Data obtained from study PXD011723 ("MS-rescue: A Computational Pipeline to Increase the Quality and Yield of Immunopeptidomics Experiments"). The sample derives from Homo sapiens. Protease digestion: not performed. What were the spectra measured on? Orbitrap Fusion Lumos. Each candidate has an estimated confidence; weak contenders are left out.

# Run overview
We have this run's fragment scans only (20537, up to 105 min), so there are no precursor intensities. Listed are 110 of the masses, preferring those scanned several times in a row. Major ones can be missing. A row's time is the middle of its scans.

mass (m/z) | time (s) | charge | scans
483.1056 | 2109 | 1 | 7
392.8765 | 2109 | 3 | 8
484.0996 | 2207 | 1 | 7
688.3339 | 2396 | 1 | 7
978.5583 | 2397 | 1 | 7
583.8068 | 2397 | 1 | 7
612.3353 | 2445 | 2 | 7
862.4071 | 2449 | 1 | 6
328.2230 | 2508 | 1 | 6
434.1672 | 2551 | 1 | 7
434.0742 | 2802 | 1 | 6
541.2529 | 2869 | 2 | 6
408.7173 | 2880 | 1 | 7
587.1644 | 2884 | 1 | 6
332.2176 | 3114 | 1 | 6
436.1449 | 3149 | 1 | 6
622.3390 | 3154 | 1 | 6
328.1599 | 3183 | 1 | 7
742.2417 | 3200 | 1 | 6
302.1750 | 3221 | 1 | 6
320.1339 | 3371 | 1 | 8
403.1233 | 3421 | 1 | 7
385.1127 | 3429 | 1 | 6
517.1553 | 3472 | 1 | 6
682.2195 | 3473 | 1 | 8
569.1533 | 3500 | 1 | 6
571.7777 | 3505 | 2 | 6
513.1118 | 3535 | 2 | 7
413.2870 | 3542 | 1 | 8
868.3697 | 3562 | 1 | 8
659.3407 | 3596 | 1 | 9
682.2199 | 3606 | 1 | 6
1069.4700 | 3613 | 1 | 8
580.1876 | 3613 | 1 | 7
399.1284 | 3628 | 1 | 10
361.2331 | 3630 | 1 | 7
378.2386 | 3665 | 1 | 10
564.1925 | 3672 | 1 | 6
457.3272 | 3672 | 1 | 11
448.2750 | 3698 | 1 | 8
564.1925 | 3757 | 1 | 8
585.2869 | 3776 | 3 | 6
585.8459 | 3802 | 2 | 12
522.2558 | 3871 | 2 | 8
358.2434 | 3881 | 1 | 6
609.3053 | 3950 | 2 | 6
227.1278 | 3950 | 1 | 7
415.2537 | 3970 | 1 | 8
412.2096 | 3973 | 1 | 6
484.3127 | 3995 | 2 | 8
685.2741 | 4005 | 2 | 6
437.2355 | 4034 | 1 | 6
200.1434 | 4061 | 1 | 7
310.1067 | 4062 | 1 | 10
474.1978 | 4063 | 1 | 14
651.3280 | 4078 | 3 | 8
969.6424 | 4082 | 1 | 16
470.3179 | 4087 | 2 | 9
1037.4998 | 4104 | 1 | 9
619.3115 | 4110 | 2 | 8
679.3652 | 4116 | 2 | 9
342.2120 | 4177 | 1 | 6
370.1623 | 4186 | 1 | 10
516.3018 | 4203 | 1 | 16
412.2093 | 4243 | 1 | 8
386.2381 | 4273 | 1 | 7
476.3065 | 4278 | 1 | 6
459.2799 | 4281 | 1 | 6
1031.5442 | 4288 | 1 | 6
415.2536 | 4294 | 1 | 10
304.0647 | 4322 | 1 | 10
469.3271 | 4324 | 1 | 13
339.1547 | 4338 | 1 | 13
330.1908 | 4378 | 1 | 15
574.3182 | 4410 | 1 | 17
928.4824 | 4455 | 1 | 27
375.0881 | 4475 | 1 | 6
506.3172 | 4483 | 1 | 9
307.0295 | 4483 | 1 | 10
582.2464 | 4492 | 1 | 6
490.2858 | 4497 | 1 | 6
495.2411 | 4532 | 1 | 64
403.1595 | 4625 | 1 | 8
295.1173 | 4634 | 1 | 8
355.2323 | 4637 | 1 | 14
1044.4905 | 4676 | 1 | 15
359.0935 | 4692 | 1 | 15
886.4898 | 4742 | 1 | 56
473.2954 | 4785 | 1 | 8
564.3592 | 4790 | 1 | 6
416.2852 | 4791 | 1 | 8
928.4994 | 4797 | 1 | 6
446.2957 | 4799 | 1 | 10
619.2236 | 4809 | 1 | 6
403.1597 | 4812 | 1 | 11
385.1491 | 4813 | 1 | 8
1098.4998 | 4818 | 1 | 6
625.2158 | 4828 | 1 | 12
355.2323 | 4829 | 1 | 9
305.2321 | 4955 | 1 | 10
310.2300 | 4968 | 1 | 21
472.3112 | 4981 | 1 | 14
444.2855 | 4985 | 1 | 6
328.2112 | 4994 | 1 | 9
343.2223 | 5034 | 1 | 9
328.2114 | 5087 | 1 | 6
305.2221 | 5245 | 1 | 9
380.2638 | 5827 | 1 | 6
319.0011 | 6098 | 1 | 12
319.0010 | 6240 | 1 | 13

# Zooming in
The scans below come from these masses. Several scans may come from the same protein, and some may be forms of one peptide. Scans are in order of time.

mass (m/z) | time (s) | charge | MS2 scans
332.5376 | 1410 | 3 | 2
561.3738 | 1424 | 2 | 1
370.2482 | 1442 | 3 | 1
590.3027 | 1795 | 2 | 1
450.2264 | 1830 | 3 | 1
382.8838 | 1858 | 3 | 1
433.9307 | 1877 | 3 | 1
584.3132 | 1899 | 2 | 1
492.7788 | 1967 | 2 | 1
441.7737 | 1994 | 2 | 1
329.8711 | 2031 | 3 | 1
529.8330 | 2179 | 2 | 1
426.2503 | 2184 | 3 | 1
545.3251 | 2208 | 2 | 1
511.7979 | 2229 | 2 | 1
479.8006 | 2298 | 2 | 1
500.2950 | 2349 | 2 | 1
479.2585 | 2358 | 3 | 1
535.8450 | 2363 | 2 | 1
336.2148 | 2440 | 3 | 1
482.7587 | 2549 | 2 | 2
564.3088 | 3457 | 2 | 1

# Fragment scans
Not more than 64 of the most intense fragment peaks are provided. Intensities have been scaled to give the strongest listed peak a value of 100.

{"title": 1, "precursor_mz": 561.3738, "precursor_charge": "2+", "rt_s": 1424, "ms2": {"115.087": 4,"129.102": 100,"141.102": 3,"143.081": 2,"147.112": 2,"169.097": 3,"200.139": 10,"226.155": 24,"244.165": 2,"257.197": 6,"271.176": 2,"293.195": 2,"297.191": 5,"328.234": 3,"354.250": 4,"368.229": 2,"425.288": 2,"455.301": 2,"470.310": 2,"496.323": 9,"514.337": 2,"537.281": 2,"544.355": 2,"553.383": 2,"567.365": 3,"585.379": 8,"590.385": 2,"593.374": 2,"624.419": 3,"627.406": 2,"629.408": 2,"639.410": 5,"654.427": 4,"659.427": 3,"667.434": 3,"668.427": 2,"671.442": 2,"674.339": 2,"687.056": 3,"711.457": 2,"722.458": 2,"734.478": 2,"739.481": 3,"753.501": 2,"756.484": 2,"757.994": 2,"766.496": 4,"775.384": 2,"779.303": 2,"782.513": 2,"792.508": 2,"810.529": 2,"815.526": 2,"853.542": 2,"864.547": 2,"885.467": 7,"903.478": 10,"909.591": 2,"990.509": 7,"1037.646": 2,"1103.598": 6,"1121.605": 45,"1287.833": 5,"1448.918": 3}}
Candidate: KVPTLKLNIP-[-0.9840] (tentative, 45%) / none of these (tentative, 55%)
Interpreted peaks:
* 115.087 = y1
* 455.301 = y4

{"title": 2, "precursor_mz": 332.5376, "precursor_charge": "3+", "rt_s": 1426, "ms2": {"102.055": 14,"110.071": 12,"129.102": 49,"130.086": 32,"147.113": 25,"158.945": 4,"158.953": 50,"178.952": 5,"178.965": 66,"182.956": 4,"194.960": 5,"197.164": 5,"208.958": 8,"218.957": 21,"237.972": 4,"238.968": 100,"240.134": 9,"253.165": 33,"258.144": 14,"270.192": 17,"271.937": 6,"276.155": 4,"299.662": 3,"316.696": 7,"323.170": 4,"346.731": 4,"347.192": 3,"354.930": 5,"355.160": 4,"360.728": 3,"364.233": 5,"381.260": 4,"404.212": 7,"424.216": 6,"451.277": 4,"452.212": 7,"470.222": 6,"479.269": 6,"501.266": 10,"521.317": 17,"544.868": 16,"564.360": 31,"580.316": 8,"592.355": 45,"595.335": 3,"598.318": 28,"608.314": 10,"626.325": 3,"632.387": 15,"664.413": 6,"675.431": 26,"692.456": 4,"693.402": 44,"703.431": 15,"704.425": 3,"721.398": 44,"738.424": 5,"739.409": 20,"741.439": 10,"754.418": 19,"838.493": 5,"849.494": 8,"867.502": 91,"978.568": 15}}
Candidate: KLRPPGAEK (firm, 99%)
Interpreted peaks:
* 102.055 = imm. E
* 129.102 = y1-H2O
* 130.086 = y1-NH3
* 147.113 = y1
* 258.144 = y2-H2O
* 276.155 = y2
* 299.662 = y6²⁺
* 316.696 = b6-NH3²⁺
* 323.170 = int. PPGA
* 347.192 = y3
* 355.160 = int. PGAE
* 360.728 = b7²⁺
* 381.260 = b3-NH3
* 404.212 = y4
* 452.212 = int. PPGAE
* 501.266 = y5
* 598.318 = y6
* 632.387 = b6-NH3
* 754.418 = y7
* 849.494 = b8
* 867.502 = y8

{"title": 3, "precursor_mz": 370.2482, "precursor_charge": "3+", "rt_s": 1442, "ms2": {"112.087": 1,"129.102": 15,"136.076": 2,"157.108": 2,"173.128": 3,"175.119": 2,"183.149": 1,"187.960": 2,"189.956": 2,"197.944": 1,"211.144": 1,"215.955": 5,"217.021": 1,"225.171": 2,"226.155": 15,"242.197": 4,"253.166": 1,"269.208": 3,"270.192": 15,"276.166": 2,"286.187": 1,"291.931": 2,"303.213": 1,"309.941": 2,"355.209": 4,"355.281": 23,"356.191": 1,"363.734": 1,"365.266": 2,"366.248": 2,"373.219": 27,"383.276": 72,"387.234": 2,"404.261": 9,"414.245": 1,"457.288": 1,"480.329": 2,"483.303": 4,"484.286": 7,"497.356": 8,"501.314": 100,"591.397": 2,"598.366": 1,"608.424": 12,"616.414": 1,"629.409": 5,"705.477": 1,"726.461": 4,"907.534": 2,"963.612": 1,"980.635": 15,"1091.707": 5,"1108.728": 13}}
Candidate: RILPKPTRK (firm, 99%)
Interpreted peaks:
* 112.087 = imm. R-NH3
* 129.102 = y1-H2O
* 183.149 = int. LP-CO
* 211.144 = int. LP
* 226.155 = int. PK
* 242.197 = a2
* 253.166 = b2-NH3
* 270.192 = b2
* 286.187 = y2-NH3
* 303.213 = y2
* 355.209 = int. PTR
* 355.281 = a3
* 363.734 = y6²⁺
* 365.266 = b3-H2O
* 366.248 = b3-NH3
* 383.276 = b3
* 387.234 = y3-NH3
* 404.261 = y3
* 480.329 = b4
* 483.303 = y4-H2O
* 484.286 = y4-NH3
* 501.314 = y4
* 591.397 = b5-NH3
* 608.424 = b5
* 629.409 = y5
* 705.477 = b6
* 726.461 = y6
* 1108.728 = precursor

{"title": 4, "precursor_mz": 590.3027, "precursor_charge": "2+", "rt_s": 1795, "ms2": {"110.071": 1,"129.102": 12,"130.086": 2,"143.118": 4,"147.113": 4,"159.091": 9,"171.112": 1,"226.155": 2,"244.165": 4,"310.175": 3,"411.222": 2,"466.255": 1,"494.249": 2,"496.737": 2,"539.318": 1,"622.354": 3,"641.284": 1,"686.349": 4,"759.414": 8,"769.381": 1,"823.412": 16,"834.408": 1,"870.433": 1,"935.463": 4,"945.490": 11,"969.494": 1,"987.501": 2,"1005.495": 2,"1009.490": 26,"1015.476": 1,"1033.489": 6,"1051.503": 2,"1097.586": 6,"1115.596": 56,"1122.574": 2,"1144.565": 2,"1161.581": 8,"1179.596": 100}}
Candidate: GLWHM[+15.9949]KTYK (firm, 99%)
Interpreted peaks:
* 110.071 = imm. H
* 129.102 = y1-H2O
* 130.086 = y1-NH3
* 143.118 = a2
* 147.113 = y1
* 159.091 = imm. W
* 171.112 = b2
* 310.175 = y2
* 411.222 = y3
* 466.255 = a4
* 494.249 = b4
* 496.737 = y7-NH3²⁺
* 539.318 = y4
* 622.354 = y5-CH4SO
* 641.284 = b5
* 686.349 = y5
* 759.414 = y6-CH4SO
* 769.381 = b6
* 823.412 = y6
* 870.433 = b7
* 945.490 = y7-CH4SO
* 969.494 = b8-CH4SO
* 1005.495 = a8
* 1009.490 = y7
* 1015.476 = b8-H2O
* 1033.489 = b8
* 1122.574 = y8
* 1179.596 = precursor

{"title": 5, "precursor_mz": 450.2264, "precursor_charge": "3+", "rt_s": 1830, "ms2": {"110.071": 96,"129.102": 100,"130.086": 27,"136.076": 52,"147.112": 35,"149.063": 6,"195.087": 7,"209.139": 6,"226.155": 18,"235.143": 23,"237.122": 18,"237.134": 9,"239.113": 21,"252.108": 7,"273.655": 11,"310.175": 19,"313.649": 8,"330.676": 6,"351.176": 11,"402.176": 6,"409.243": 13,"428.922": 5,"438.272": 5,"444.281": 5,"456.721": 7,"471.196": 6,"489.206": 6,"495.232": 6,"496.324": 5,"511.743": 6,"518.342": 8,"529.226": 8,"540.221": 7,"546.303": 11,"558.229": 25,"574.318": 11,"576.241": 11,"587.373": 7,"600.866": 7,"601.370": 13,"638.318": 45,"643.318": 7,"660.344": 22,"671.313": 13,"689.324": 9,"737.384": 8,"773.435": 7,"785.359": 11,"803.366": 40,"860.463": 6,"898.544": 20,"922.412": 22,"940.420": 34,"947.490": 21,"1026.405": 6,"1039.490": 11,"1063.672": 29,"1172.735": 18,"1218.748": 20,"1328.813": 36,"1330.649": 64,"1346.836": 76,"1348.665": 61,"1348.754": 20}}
Candidate: HTYSSLNHVYK (firm, 99%)
Interpreted peaks:
* 110.071 = imm. H
* 129.102 = y1-H2O
* 130.086 = y1-NH3
* 136.076 = imm. Y
* 147.112 = y1
* 209.139 = int. HV-CO
* 237.134 = int. HV
* 239.113 = b2
* 252.108 = int. NH
* 273.655 = y4²⁺
* 310.175 = y2
* 330.676 = y5²⁺
* 351.176 = int. NHV
* 402.176 = b3
* 409.243 = y3
* 471.196 = b4-H2O
* 489.206 = b4
* 546.303 = y4
* 558.229 = b5-H2O
* 576.241 = b5
* 643.318 = y5-NH3
* 660.344 = y5
* 671.313 = b6-H2O
* 689.324 = b6
* 773.435 = y6
* 785.359 = b7-H2O
* 803.366 = b7
* 860.463 = y7
* 922.412 = b8-H2O
* 940.420 = b8
* 947.490 = y8
* 1039.490 = b9
* 1348.665 = precursor

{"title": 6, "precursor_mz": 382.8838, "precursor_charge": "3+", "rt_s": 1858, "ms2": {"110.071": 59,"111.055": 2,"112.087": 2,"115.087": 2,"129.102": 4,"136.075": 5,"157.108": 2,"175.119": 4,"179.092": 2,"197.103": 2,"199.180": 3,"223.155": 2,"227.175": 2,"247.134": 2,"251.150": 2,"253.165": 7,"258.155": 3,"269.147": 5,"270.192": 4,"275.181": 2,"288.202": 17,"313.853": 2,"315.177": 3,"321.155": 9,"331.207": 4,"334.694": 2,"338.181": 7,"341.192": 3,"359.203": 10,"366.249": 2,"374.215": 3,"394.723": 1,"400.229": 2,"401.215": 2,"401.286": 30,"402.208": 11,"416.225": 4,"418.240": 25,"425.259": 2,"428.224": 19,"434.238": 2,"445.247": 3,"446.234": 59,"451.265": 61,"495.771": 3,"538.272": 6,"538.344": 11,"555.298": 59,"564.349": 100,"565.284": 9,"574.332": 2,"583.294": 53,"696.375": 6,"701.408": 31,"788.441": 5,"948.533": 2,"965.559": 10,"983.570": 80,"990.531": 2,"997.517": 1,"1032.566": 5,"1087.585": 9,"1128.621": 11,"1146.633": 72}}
Candidate: RTTSHLLRY (firm, 99%)
Interpreted peaks:
* 110.071 = imm. H
* 112.087 = imm. R-NH3
* 136.075 = imm. Y
* 199.180 = int. LL-CO
* 223.155 = int. HL-CO
* 227.175 = int. LL
* 251.150 = int. HL
* 258.155 = b2
* 270.192 = int. LR
* 321.155 = y2-NH3
* 331.207 = a3
* 338.181 = y2
* 341.192 = b3-H2O
* 359.203 = b3
* 394.723 = y6²⁺
* 418.240 = a4
* 428.224 = b4-H2O
* 434.238 = y3-NH3
* 445.247 = y7²⁺
* 446.234 = b4
* 451.265 = y3
* 495.771 = y8²⁺
* 555.298 = a5
* 564.349 = y4
* 565.284 = b5-H2O
* 583.294 = b5
* 696.375 = b6
* 701.408 = y5
* 788.441 = y6
* 948.533 = b8-NH3
* 965.559 = b8
* 990.531 = y8
* 1146.633 = precursor

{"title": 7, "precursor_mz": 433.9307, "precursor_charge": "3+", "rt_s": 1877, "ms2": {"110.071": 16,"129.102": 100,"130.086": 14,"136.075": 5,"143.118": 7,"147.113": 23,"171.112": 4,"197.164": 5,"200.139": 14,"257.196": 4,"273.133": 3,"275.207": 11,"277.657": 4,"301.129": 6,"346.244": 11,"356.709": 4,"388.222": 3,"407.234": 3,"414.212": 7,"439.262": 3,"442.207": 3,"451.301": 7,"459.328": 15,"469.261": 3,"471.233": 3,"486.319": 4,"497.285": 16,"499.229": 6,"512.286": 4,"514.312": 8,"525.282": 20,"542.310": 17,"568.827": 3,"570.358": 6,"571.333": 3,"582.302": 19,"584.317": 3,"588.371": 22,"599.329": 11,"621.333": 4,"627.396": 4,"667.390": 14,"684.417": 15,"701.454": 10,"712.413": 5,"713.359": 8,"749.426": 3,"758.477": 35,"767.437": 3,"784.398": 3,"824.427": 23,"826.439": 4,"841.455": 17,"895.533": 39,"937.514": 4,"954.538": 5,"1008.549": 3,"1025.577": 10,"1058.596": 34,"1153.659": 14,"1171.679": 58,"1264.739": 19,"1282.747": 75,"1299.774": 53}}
Candidate: KLYHGLELAKK (firm, 99%)
Interpreted peaks:
* 110.071 = imm. H
* 129.102 = y1-H2O
* 130.086 = y1-NH3
* 136.075 = imm. Y
* 143.118 = int. GL-CO
* 147.113 = y1
* 171.112 = int. GL
* 200.139 = int. AK
* 257.196 = y2-H2O
* 273.133 = int. YH-CO
* 275.207 = y2
* 301.129 = int. YH
* 346.244 = y3
* 356.709 = b6²⁺
* 388.222 = b3-NH3
* 414.212 = int. LYH
* 439.262 = y8-H2O²⁺
* 459.328 = y4
* 469.261 = b8-NH3²⁺
* 471.233 = int. LYHG
* 514.312 = a4
* 525.282 = b4-NH3
* 542.310 = b4
* 568.827 = b10-NH3²⁺
* 570.358 = y5-H2O
* 571.333 = a5
* 582.302 = b5-NH3
* 588.371 = y5
* 599.329 = b5
* 684.417 = a6
* 701.454 = y6
* 712.413 = b6
* 758.477 = y7
* 824.427 = b7-NH3
* 841.455 = b7
* 895.533 = y8
* 937.514 = b8-NH3
* 954.538 = b8
* 1008.549 = b9-NH3
* 1025.577 = b9
* 1058.596 = y9
* 1171.679 = y10
* 1299.774 = precursor

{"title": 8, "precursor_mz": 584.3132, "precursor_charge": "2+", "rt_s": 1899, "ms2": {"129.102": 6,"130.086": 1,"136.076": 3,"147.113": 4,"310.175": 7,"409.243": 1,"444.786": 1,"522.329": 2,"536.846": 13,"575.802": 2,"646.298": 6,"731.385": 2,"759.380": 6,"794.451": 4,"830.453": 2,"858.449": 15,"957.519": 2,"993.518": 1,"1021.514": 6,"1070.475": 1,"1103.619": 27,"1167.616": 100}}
Candidate: RVM[+15.9949]QDIVYK (firm, 99%)
Interpreted peaks:
* 129.102 = y1-H2O
* 130.086 = y1-NH3
* 136.076 = imm. Y
* 147.113 = y1
* 310.175 = y2
* 409.243 = y3
* 522.329 = y4
* 575.802 = precursor-NH3²⁺
* 646.298 = b5
* 731.385 = a6
* 759.380 = b6
* 794.451 = b7-CH4SO
* 830.453 = a7
* 858.449 = b7
* 957.519 = b8-CH4SO
* 993.518 = a8
* 1021.514 = b8
* 1167.616 = precursor

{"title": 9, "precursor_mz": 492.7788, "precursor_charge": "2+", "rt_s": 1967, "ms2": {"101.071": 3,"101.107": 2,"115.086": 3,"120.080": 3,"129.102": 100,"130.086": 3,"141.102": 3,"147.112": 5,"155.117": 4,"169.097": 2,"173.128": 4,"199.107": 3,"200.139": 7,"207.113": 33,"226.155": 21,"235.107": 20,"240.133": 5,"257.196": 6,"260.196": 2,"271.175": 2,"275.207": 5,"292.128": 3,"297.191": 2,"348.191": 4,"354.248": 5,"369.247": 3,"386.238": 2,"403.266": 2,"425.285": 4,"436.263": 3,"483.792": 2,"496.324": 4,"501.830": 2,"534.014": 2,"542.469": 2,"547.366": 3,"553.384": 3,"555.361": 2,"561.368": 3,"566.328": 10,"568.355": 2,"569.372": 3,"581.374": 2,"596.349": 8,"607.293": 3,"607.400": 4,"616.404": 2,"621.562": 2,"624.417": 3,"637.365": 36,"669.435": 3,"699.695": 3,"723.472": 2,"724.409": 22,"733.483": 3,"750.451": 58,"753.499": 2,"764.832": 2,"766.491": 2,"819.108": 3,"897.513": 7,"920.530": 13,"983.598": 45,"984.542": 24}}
Candidate: SFIAYQKK (firm, 99%)
Interpreted peaks:
* 101.071 = imm. Q
* 101.107 = imm. K
* 120.080 = imm. F
* 129.102 = y1-H2O
* 130.086 = y1-NH3
* 147.112 = y1
* 207.113 = a2
* 235.107 = b2
* 257.196 = y2-H2O
* 275.207 = y2
* 348.191 = b3
* 386.238 = y3-NH3
* 403.266 = y3
* 566.328 = y4
* 637.365 = y5
* 750.451 = y6
* 897.513 = y7

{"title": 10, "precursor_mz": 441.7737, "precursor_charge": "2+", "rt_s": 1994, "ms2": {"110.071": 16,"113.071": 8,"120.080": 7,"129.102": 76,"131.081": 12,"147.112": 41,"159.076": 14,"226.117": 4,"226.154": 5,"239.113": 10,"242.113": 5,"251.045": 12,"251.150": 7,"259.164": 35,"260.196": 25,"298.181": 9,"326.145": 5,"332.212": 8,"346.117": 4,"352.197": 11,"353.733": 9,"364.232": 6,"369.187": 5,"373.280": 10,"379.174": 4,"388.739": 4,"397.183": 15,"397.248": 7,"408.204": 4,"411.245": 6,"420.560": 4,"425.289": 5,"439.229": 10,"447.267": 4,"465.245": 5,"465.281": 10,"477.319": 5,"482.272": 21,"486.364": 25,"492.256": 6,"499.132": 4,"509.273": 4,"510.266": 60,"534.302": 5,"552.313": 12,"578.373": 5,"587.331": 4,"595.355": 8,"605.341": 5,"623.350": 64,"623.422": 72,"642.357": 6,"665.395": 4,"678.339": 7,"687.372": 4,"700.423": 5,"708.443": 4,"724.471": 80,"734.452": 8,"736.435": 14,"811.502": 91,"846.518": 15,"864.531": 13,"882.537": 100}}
Candidate: ASTHLILK (firm, 99%)
Interpreted peaks:
* 110.071 = imm. H
* 129.102 = y1-H2O
* 131.081 = a2
* 147.112 = y1
* 159.076 = b2
* 239.113 = int. TH
* 242.113 = b3-H2O
* 251.150 = int. HL
* 260.196 = y2
* 326.145 = int. STH
* 352.197 = int. THL
* 353.733 = y6-H2O²⁺
* 364.232 = int. HLI
* 369.187 = a4
* 373.280 = y3
* 379.174 = b4-H2O
* 397.183 = b4
* 397.248 = y7-H2O²⁺
* 439.229 = int. STHL
* 465.281 = int. THLI
* 477.319 = int. HLIL
* 482.272 = a5
* 486.364 = y4
* 492.256 = b5-H2O
* 510.266 = b5
* 595.355 = a6
* 605.341 = b6-H2O
* 623.350 = b6
* 623.422 = y5
* 708.443 = a7
* 724.471 = y6
* 736.435 = b7
* 811.502 = y7
* 882.537 = precursor

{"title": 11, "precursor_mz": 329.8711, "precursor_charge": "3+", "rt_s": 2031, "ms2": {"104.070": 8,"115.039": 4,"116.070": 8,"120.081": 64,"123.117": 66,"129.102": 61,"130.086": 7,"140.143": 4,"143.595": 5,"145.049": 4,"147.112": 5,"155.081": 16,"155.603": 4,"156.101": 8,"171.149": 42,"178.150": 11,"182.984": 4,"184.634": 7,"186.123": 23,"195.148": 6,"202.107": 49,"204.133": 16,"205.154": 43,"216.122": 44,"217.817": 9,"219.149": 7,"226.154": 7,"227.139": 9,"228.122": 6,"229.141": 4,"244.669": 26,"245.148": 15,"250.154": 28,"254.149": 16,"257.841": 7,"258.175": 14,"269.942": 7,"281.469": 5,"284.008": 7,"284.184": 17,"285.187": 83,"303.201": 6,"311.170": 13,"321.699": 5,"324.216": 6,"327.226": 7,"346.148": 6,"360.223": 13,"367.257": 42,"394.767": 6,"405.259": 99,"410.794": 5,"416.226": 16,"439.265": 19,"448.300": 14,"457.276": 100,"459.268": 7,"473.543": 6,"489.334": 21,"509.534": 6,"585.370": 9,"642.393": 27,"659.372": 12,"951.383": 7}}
Candidate: VVFGKPGVGK (firm, 99%)
Interpreted peaks:
* 120.081 = imm. F
* 129.102 = y1-H2O
* 130.086 = y1-NH3
* 147.112 = y1
* 171.149 = a2
* 186.123 = y2-H2O
* 204.133 = y2
* 229.141 = y5²⁺
* 254.149 = int. PGV
* 303.201 = y3
* 311.170 = int. PGVG
* 321.699 = y7²⁺
* 360.223 = y4
* 457.276 = y5
* 585.370 = y6
* 642.393 = y7

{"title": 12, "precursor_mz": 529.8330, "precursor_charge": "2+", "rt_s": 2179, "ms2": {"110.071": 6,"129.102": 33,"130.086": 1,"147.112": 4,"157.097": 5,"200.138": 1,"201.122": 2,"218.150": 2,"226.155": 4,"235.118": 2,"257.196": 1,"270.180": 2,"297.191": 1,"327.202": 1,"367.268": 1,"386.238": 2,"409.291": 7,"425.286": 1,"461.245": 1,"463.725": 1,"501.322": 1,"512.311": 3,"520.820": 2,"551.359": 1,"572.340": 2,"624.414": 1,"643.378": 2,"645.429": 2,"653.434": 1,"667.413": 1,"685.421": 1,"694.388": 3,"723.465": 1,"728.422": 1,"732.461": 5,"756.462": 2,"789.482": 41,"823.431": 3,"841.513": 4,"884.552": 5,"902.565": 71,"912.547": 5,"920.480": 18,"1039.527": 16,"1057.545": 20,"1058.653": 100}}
Candidate: GVLGSSKVLAK (firm, 99%)
Interpreted peaks:
* 129.102 = a2
* 130.086 = y1-NH3
* 147.112 = y1
* 157.097 = b2
* 200.138 = y2-H2O
* 201.122 = y2-NH3
* 218.150 = y2
* 270.180 = b3
* 327.202 = b4
* 386.238 = y8-H2O²⁺
* 501.322 = y10²⁺
* 645.429 = y6
* 728.422 = b8
* 732.461 = y7
* 789.482 = y8
* 841.513 = b9
* 884.552 = y9-H2O
* 902.565 = y9
* 912.547 = b10
* 1058.653 = precursor

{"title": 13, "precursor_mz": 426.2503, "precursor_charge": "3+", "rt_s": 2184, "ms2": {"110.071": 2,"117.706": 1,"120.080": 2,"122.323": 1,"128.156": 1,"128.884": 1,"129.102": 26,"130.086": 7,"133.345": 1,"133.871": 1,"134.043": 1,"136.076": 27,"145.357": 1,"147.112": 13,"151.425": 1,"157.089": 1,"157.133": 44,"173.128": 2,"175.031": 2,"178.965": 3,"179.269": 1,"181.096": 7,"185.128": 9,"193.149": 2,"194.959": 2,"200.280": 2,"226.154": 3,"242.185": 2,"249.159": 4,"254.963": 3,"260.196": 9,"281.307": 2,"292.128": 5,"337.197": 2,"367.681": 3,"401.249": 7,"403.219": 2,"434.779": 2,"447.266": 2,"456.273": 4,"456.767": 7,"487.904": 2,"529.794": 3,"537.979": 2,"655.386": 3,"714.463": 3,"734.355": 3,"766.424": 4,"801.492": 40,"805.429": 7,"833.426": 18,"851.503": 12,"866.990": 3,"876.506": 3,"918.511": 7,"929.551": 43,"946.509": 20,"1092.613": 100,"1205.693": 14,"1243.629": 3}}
Candidate: ALYQSQRAVLK (firm, 99%)
Interpreted peaks:
* 129.102 = y1-H2O
* 130.086 = y1-NH3
* 136.076 = imm. Y
* 147.112 = y1
* 157.133 = a2
* 185.128 = b2
* 242.185 = y2-H2O
* 260.196 = y2
* 292.128 = int. YQ
* 401.249 = y7²⁺
* 456.273 = y8-H2O²⁺
* 456.767 = y8-NH3²⁺
* 714.463 = y6
* 801.492 = y7
* 929.551 = y8
* 1092.613 = y9
* 1205.693 = y10

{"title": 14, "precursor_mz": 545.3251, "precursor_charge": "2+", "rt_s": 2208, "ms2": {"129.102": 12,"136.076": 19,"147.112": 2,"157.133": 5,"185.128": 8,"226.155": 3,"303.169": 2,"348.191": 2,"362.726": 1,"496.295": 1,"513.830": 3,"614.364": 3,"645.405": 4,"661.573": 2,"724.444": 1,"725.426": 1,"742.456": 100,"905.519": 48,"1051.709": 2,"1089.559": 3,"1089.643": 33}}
Candidate: ALYPVGRVSK (good, 90%)
Interpreted peaks:
* 129.102 = y1-H2O
* 136.076 = imm. Y
* 147.112 = y1
* 157.133 = a2
* 185.128 = b2
* 348.191 = b3
* 362.726 = y7-H2O²⁺
* 645.405 = y6
* 724.444 = y7-H2O
* 725.426 = y7-NH3
* 742.456 = y7
* 905.519 = y8
* 1089.643 = precursor

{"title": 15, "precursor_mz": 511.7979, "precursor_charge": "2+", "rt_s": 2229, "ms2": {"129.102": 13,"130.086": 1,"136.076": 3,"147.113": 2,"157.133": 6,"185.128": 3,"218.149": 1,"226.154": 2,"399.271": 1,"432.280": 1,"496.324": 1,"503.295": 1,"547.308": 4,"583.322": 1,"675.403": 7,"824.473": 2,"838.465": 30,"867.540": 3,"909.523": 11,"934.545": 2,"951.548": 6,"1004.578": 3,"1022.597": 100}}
Candidate: ALYKDLTAK (firm, 99%)
Interpreted peaks:
* 129.102 = y1-H2O
* 130.086 = y1-NH3
* 136.076 = imm. Y
* 147.113 = y1
* 157.133 = a2
* 185.128 = b2
* 218.149 = y2
* 432.280 = y4
* 547.308 = y5
* 675.403 = y6
* 838.465 = y7
* 951.548 = y8

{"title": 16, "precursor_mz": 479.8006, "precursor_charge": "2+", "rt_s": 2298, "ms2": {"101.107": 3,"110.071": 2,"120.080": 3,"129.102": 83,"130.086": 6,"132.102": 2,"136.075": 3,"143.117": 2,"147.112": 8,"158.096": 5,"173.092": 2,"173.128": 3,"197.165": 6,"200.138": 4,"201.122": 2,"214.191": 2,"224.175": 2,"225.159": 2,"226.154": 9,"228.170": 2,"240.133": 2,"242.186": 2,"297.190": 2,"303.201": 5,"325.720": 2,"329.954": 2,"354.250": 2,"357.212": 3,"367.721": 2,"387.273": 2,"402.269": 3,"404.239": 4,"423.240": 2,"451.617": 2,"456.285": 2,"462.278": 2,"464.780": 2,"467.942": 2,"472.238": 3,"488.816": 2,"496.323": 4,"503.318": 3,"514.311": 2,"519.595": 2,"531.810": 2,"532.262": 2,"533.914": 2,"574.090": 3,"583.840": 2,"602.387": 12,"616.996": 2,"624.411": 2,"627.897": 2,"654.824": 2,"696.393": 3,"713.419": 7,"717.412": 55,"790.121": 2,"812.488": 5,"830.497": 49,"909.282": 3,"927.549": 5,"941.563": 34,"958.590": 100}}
Candidate: KIDVTVGVK (firm, 99%)
Interpreted peaks:
* 101.107 = a1
* 129.102 = y1-H2O
* 130.086 = y1-NH3
* 147.112 = y1
* 214.191 = a2
* 224.175 = b2-H2O
* 225.159 = b2-NH3
* 228.170 = y2-H2O
* 242.186 = b2
* 303.201 = y3
* 357.212 = b3
* 402.269 = y4
* 456.285 = b4
* 503.318 = y5
* 602.387 = y6
* 696.393 = b7-NH3
* 713.419 = b7
* 717.412 = y7
* 812.488 = b8
* 830.497 = y8
* 958.590 = precursor

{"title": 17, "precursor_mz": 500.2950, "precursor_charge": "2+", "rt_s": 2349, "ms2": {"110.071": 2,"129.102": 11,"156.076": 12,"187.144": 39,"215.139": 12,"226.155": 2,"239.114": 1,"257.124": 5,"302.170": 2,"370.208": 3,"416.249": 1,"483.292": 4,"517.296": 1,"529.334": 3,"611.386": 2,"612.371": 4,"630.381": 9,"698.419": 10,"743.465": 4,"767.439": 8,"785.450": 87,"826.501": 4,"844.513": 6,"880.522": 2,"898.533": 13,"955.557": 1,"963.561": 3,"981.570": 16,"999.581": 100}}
Candidate: TLSSKLLTH (firm, 99%)
Interpreted peaks:
* 110.071 = imm. H
* 156.076 = y1
* 187.144 = a2
* 215.139 = b2
* 239.114 = y2-H2O
* 257.124 = y2
* 302.170 = b3
* 370.208 = y3
* 416.249 = int. LSSK
* 483.292 = y4
* 517.296 = b5
* 611.386 = y5
* 612.371 = b6-H2O
* 630.381 = b6
* 698.419 = y6
* 743.465 = b7
* 767.439 = y7-H2O
* 785.450 = y7
* 826.501 = b8-H2O
* 844.513 = b8
* 880.522 = y8-H2O
* 898.533 = y8
* 999.581 = precursor

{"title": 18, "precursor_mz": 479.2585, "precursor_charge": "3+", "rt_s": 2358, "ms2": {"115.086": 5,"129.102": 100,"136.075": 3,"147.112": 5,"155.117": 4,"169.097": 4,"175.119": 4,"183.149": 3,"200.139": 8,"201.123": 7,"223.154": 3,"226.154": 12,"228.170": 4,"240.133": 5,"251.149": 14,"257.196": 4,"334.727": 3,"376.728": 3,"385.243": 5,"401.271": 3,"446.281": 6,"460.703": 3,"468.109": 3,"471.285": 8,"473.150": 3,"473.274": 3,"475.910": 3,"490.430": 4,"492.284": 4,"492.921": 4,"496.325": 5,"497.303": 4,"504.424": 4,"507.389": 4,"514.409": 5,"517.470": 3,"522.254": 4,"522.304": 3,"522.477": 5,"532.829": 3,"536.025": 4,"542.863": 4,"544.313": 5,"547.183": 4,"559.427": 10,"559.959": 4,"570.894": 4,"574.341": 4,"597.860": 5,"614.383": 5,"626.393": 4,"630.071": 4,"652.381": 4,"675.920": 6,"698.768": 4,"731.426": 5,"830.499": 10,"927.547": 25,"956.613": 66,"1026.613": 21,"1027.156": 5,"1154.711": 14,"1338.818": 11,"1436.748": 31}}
Candidate: unknown

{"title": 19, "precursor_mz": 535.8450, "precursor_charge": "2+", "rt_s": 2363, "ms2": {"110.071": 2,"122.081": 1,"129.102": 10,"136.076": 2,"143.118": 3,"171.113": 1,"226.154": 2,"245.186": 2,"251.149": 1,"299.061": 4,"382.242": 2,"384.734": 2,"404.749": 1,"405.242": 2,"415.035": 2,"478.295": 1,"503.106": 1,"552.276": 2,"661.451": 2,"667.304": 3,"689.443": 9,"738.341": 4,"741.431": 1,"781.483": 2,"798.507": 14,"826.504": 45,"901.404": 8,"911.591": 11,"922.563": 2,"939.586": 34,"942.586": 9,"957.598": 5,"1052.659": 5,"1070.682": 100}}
Candidate: KPRPPLHLL (firm, 99%)
Interpreted peaks:
* 110.071 = imm. H
* 226.154 = b2
* 245.186 = y2
* 382.242 = y3
* 404.749 = b7-H2O²⁺
* 405.242 = b7-NH3²⁺
* 661.451 = a6
* 689.443 = b6
* 798.507 = a7
* 826.504 = b7
* 911.591 = a8
* 922.563 = b8-NH3
* 939.586 = b8
* 942.586 = y8
* 1070.682 = precursor
Another precursor seems to contribute: AVYADSGNFK [z=2] - b2 171.113, y5 552.276, y6 667.304, y7 738.341, y8 901.404

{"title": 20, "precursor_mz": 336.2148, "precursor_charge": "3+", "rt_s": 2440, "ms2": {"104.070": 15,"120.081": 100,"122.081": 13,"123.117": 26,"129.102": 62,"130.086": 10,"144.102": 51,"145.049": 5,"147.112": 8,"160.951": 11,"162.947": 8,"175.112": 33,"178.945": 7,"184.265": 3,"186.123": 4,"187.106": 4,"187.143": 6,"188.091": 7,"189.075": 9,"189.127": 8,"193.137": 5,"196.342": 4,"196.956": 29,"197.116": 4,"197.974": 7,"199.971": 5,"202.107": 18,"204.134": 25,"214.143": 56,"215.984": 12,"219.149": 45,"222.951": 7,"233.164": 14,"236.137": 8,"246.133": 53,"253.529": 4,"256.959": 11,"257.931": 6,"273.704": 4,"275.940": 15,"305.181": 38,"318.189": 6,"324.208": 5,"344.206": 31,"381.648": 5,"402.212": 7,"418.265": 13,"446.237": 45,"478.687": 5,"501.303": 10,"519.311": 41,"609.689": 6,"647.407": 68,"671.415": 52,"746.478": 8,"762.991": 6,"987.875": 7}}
Candidate: IFVKTLTGK (firm, 99%)
Interpreted peaks:
* 120.081 = imm. F
* 129.102 = y1-H2O
* 130.086 = y1-NH3
* 147.112 = y1
* 186.123 = y2-H2O
* 187.106 = y2-NH3
* 204.134 = y2
* 233.164 = a2
* 305.181 = y3
* 324.208 = y6²⁺
* 418.265 = y4
* 501.303 = y5-H2O
* 519.311 = y5
* 647.407 = y6
* 746.478 = y7

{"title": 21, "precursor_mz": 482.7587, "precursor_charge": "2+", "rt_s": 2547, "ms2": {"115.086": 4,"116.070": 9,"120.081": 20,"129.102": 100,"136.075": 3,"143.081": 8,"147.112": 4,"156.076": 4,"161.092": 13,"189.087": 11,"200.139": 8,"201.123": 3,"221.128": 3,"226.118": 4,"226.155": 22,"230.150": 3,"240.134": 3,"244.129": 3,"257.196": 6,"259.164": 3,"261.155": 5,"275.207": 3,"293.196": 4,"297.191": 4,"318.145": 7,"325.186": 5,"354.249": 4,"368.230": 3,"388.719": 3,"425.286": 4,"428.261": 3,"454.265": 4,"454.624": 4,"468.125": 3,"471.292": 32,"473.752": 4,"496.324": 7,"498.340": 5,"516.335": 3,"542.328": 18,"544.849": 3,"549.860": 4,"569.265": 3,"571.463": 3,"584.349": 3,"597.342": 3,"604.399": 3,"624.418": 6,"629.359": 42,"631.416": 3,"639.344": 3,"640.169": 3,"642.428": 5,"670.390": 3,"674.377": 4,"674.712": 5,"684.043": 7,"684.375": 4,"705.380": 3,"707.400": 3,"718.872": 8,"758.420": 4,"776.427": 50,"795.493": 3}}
Candidate: STFSAPLNK (firm, 99%)
Interpreted peaks:
* 120.081 = imm. F
* 129.102 = y1-H2O
* 147.112 = y1
* 161.092 = a2
* 189.087 = b2
* 244.129 = y2-NH3
* 261.155 = y2
* 318.145 = b3-H2O
* 325.186 = int. PLN
* 388.719 = y7²⁺
* 454.265 = y4-NH3
* 471.292 = y4
* 473.752 = precursor-H2O²⁺
* 542.328 = y5
* 629.359 = y6
* 758.420 = y7-H2O
* 776.427 = y7

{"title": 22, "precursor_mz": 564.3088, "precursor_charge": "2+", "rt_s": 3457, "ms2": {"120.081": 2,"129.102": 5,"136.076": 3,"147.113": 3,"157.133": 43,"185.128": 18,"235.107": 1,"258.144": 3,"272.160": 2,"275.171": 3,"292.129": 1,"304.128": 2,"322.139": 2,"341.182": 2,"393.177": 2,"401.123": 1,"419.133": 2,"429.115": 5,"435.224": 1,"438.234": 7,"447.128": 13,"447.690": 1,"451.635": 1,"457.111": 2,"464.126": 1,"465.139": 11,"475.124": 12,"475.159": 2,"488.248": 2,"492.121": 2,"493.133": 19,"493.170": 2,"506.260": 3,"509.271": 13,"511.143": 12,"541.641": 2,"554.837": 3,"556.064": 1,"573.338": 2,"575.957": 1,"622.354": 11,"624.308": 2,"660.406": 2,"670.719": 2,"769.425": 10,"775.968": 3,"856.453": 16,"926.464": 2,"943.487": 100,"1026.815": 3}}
Candidate: AISSFIAYQK (firm, 99%)
Interpreted peaks:
* 120.081 = imm. F
* 129.102 = y1-H2O
* 136.076 = imm. Y
* 147.113 = y1
* 157.133 = a2
* 185.128 = b2
* 235.107 = int. SF
* 258.144 = y2-NH3
* 272.160 = b3
* 275.171 = y2
* 292.129 = int. YQ
* 304.128 = int. SSF-H2O
* 322.139 = int. SSF
* 341.182 = b4-H2O
* 435.224 = int. ISSF
* 438.234 = y3
* 488.248 = b5-H2O
* 506.260 = b5
* 509.271 = y4
* 622.354 = y5
* 769.425 = y6
* 856.453 = y7
* 926.464 = y8-NH3
* 943.487 = y8

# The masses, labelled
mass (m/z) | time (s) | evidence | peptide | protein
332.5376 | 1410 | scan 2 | KLRPPGAEK | ARFIP2
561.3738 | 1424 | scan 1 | KVPTLKLNIP-[-0.9840] (only a guess) | PUS7L, if the peptide is right
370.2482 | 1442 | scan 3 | RILPKPTRK | RPS7
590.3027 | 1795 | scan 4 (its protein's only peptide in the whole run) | GLWHM[+15.9949]KTYK | MCTS1 (or a close relative) (rests on one peptide)
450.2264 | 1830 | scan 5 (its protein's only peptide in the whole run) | HTYSSLNHVYK | FASTKD2 (rests on one peptide)
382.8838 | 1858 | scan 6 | RTTSHLLRY | KMT2A
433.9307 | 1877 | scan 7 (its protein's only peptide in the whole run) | KLYHGLELAKK | CDC45 (rests on one peptide)
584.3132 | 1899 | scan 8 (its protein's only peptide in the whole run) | RVM[+15.9949]QDIVYK | PCGF1 (rests on one peptide)
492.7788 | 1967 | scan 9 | SFIAYQKK | CD99
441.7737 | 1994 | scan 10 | ASTHLILK | TOPBP1
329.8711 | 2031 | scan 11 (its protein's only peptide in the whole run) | VVFGKPGVGK | AK9 (rests on one peptide)
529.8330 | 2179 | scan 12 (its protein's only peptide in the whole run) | GVLGSSKVLAK | AGPAT3 (rests on one peptide)
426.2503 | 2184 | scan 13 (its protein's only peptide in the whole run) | ALYQSQRAVLK | GOLGA2 (rests on one peptide)
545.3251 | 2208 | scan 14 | ALYPVGRVSK | KMT2A
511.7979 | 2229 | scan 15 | ALYKDLTAK | TTC13
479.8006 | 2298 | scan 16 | KIDVTVGVK | DNA2
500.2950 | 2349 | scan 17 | TLSSKLLTH | CCT2
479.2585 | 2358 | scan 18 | not assigned | -
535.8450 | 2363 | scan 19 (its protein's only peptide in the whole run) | KPRPPLHLL | ARHGEF39 (rests on one peptide)
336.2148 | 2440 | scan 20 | IFVKTLTGK | UBA52 (or a close relative)
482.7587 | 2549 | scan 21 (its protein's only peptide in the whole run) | STFSAPLNK | WDCP (rests on one peptide)
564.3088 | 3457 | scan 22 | AISSFIAYQK | CD99

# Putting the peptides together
- Scans 6 and 14: 2 peptides of Histone-lysine N-methyltransferase 2A (KMT2A, Q03164). These scans cover residues 904-913 and 1655-1663 of its 3969 residues.
- Scans 9 and 22: 2 peptides of CD99 antigen (CD99, P14209). These scans cover residues 141-151 of its 185 residues.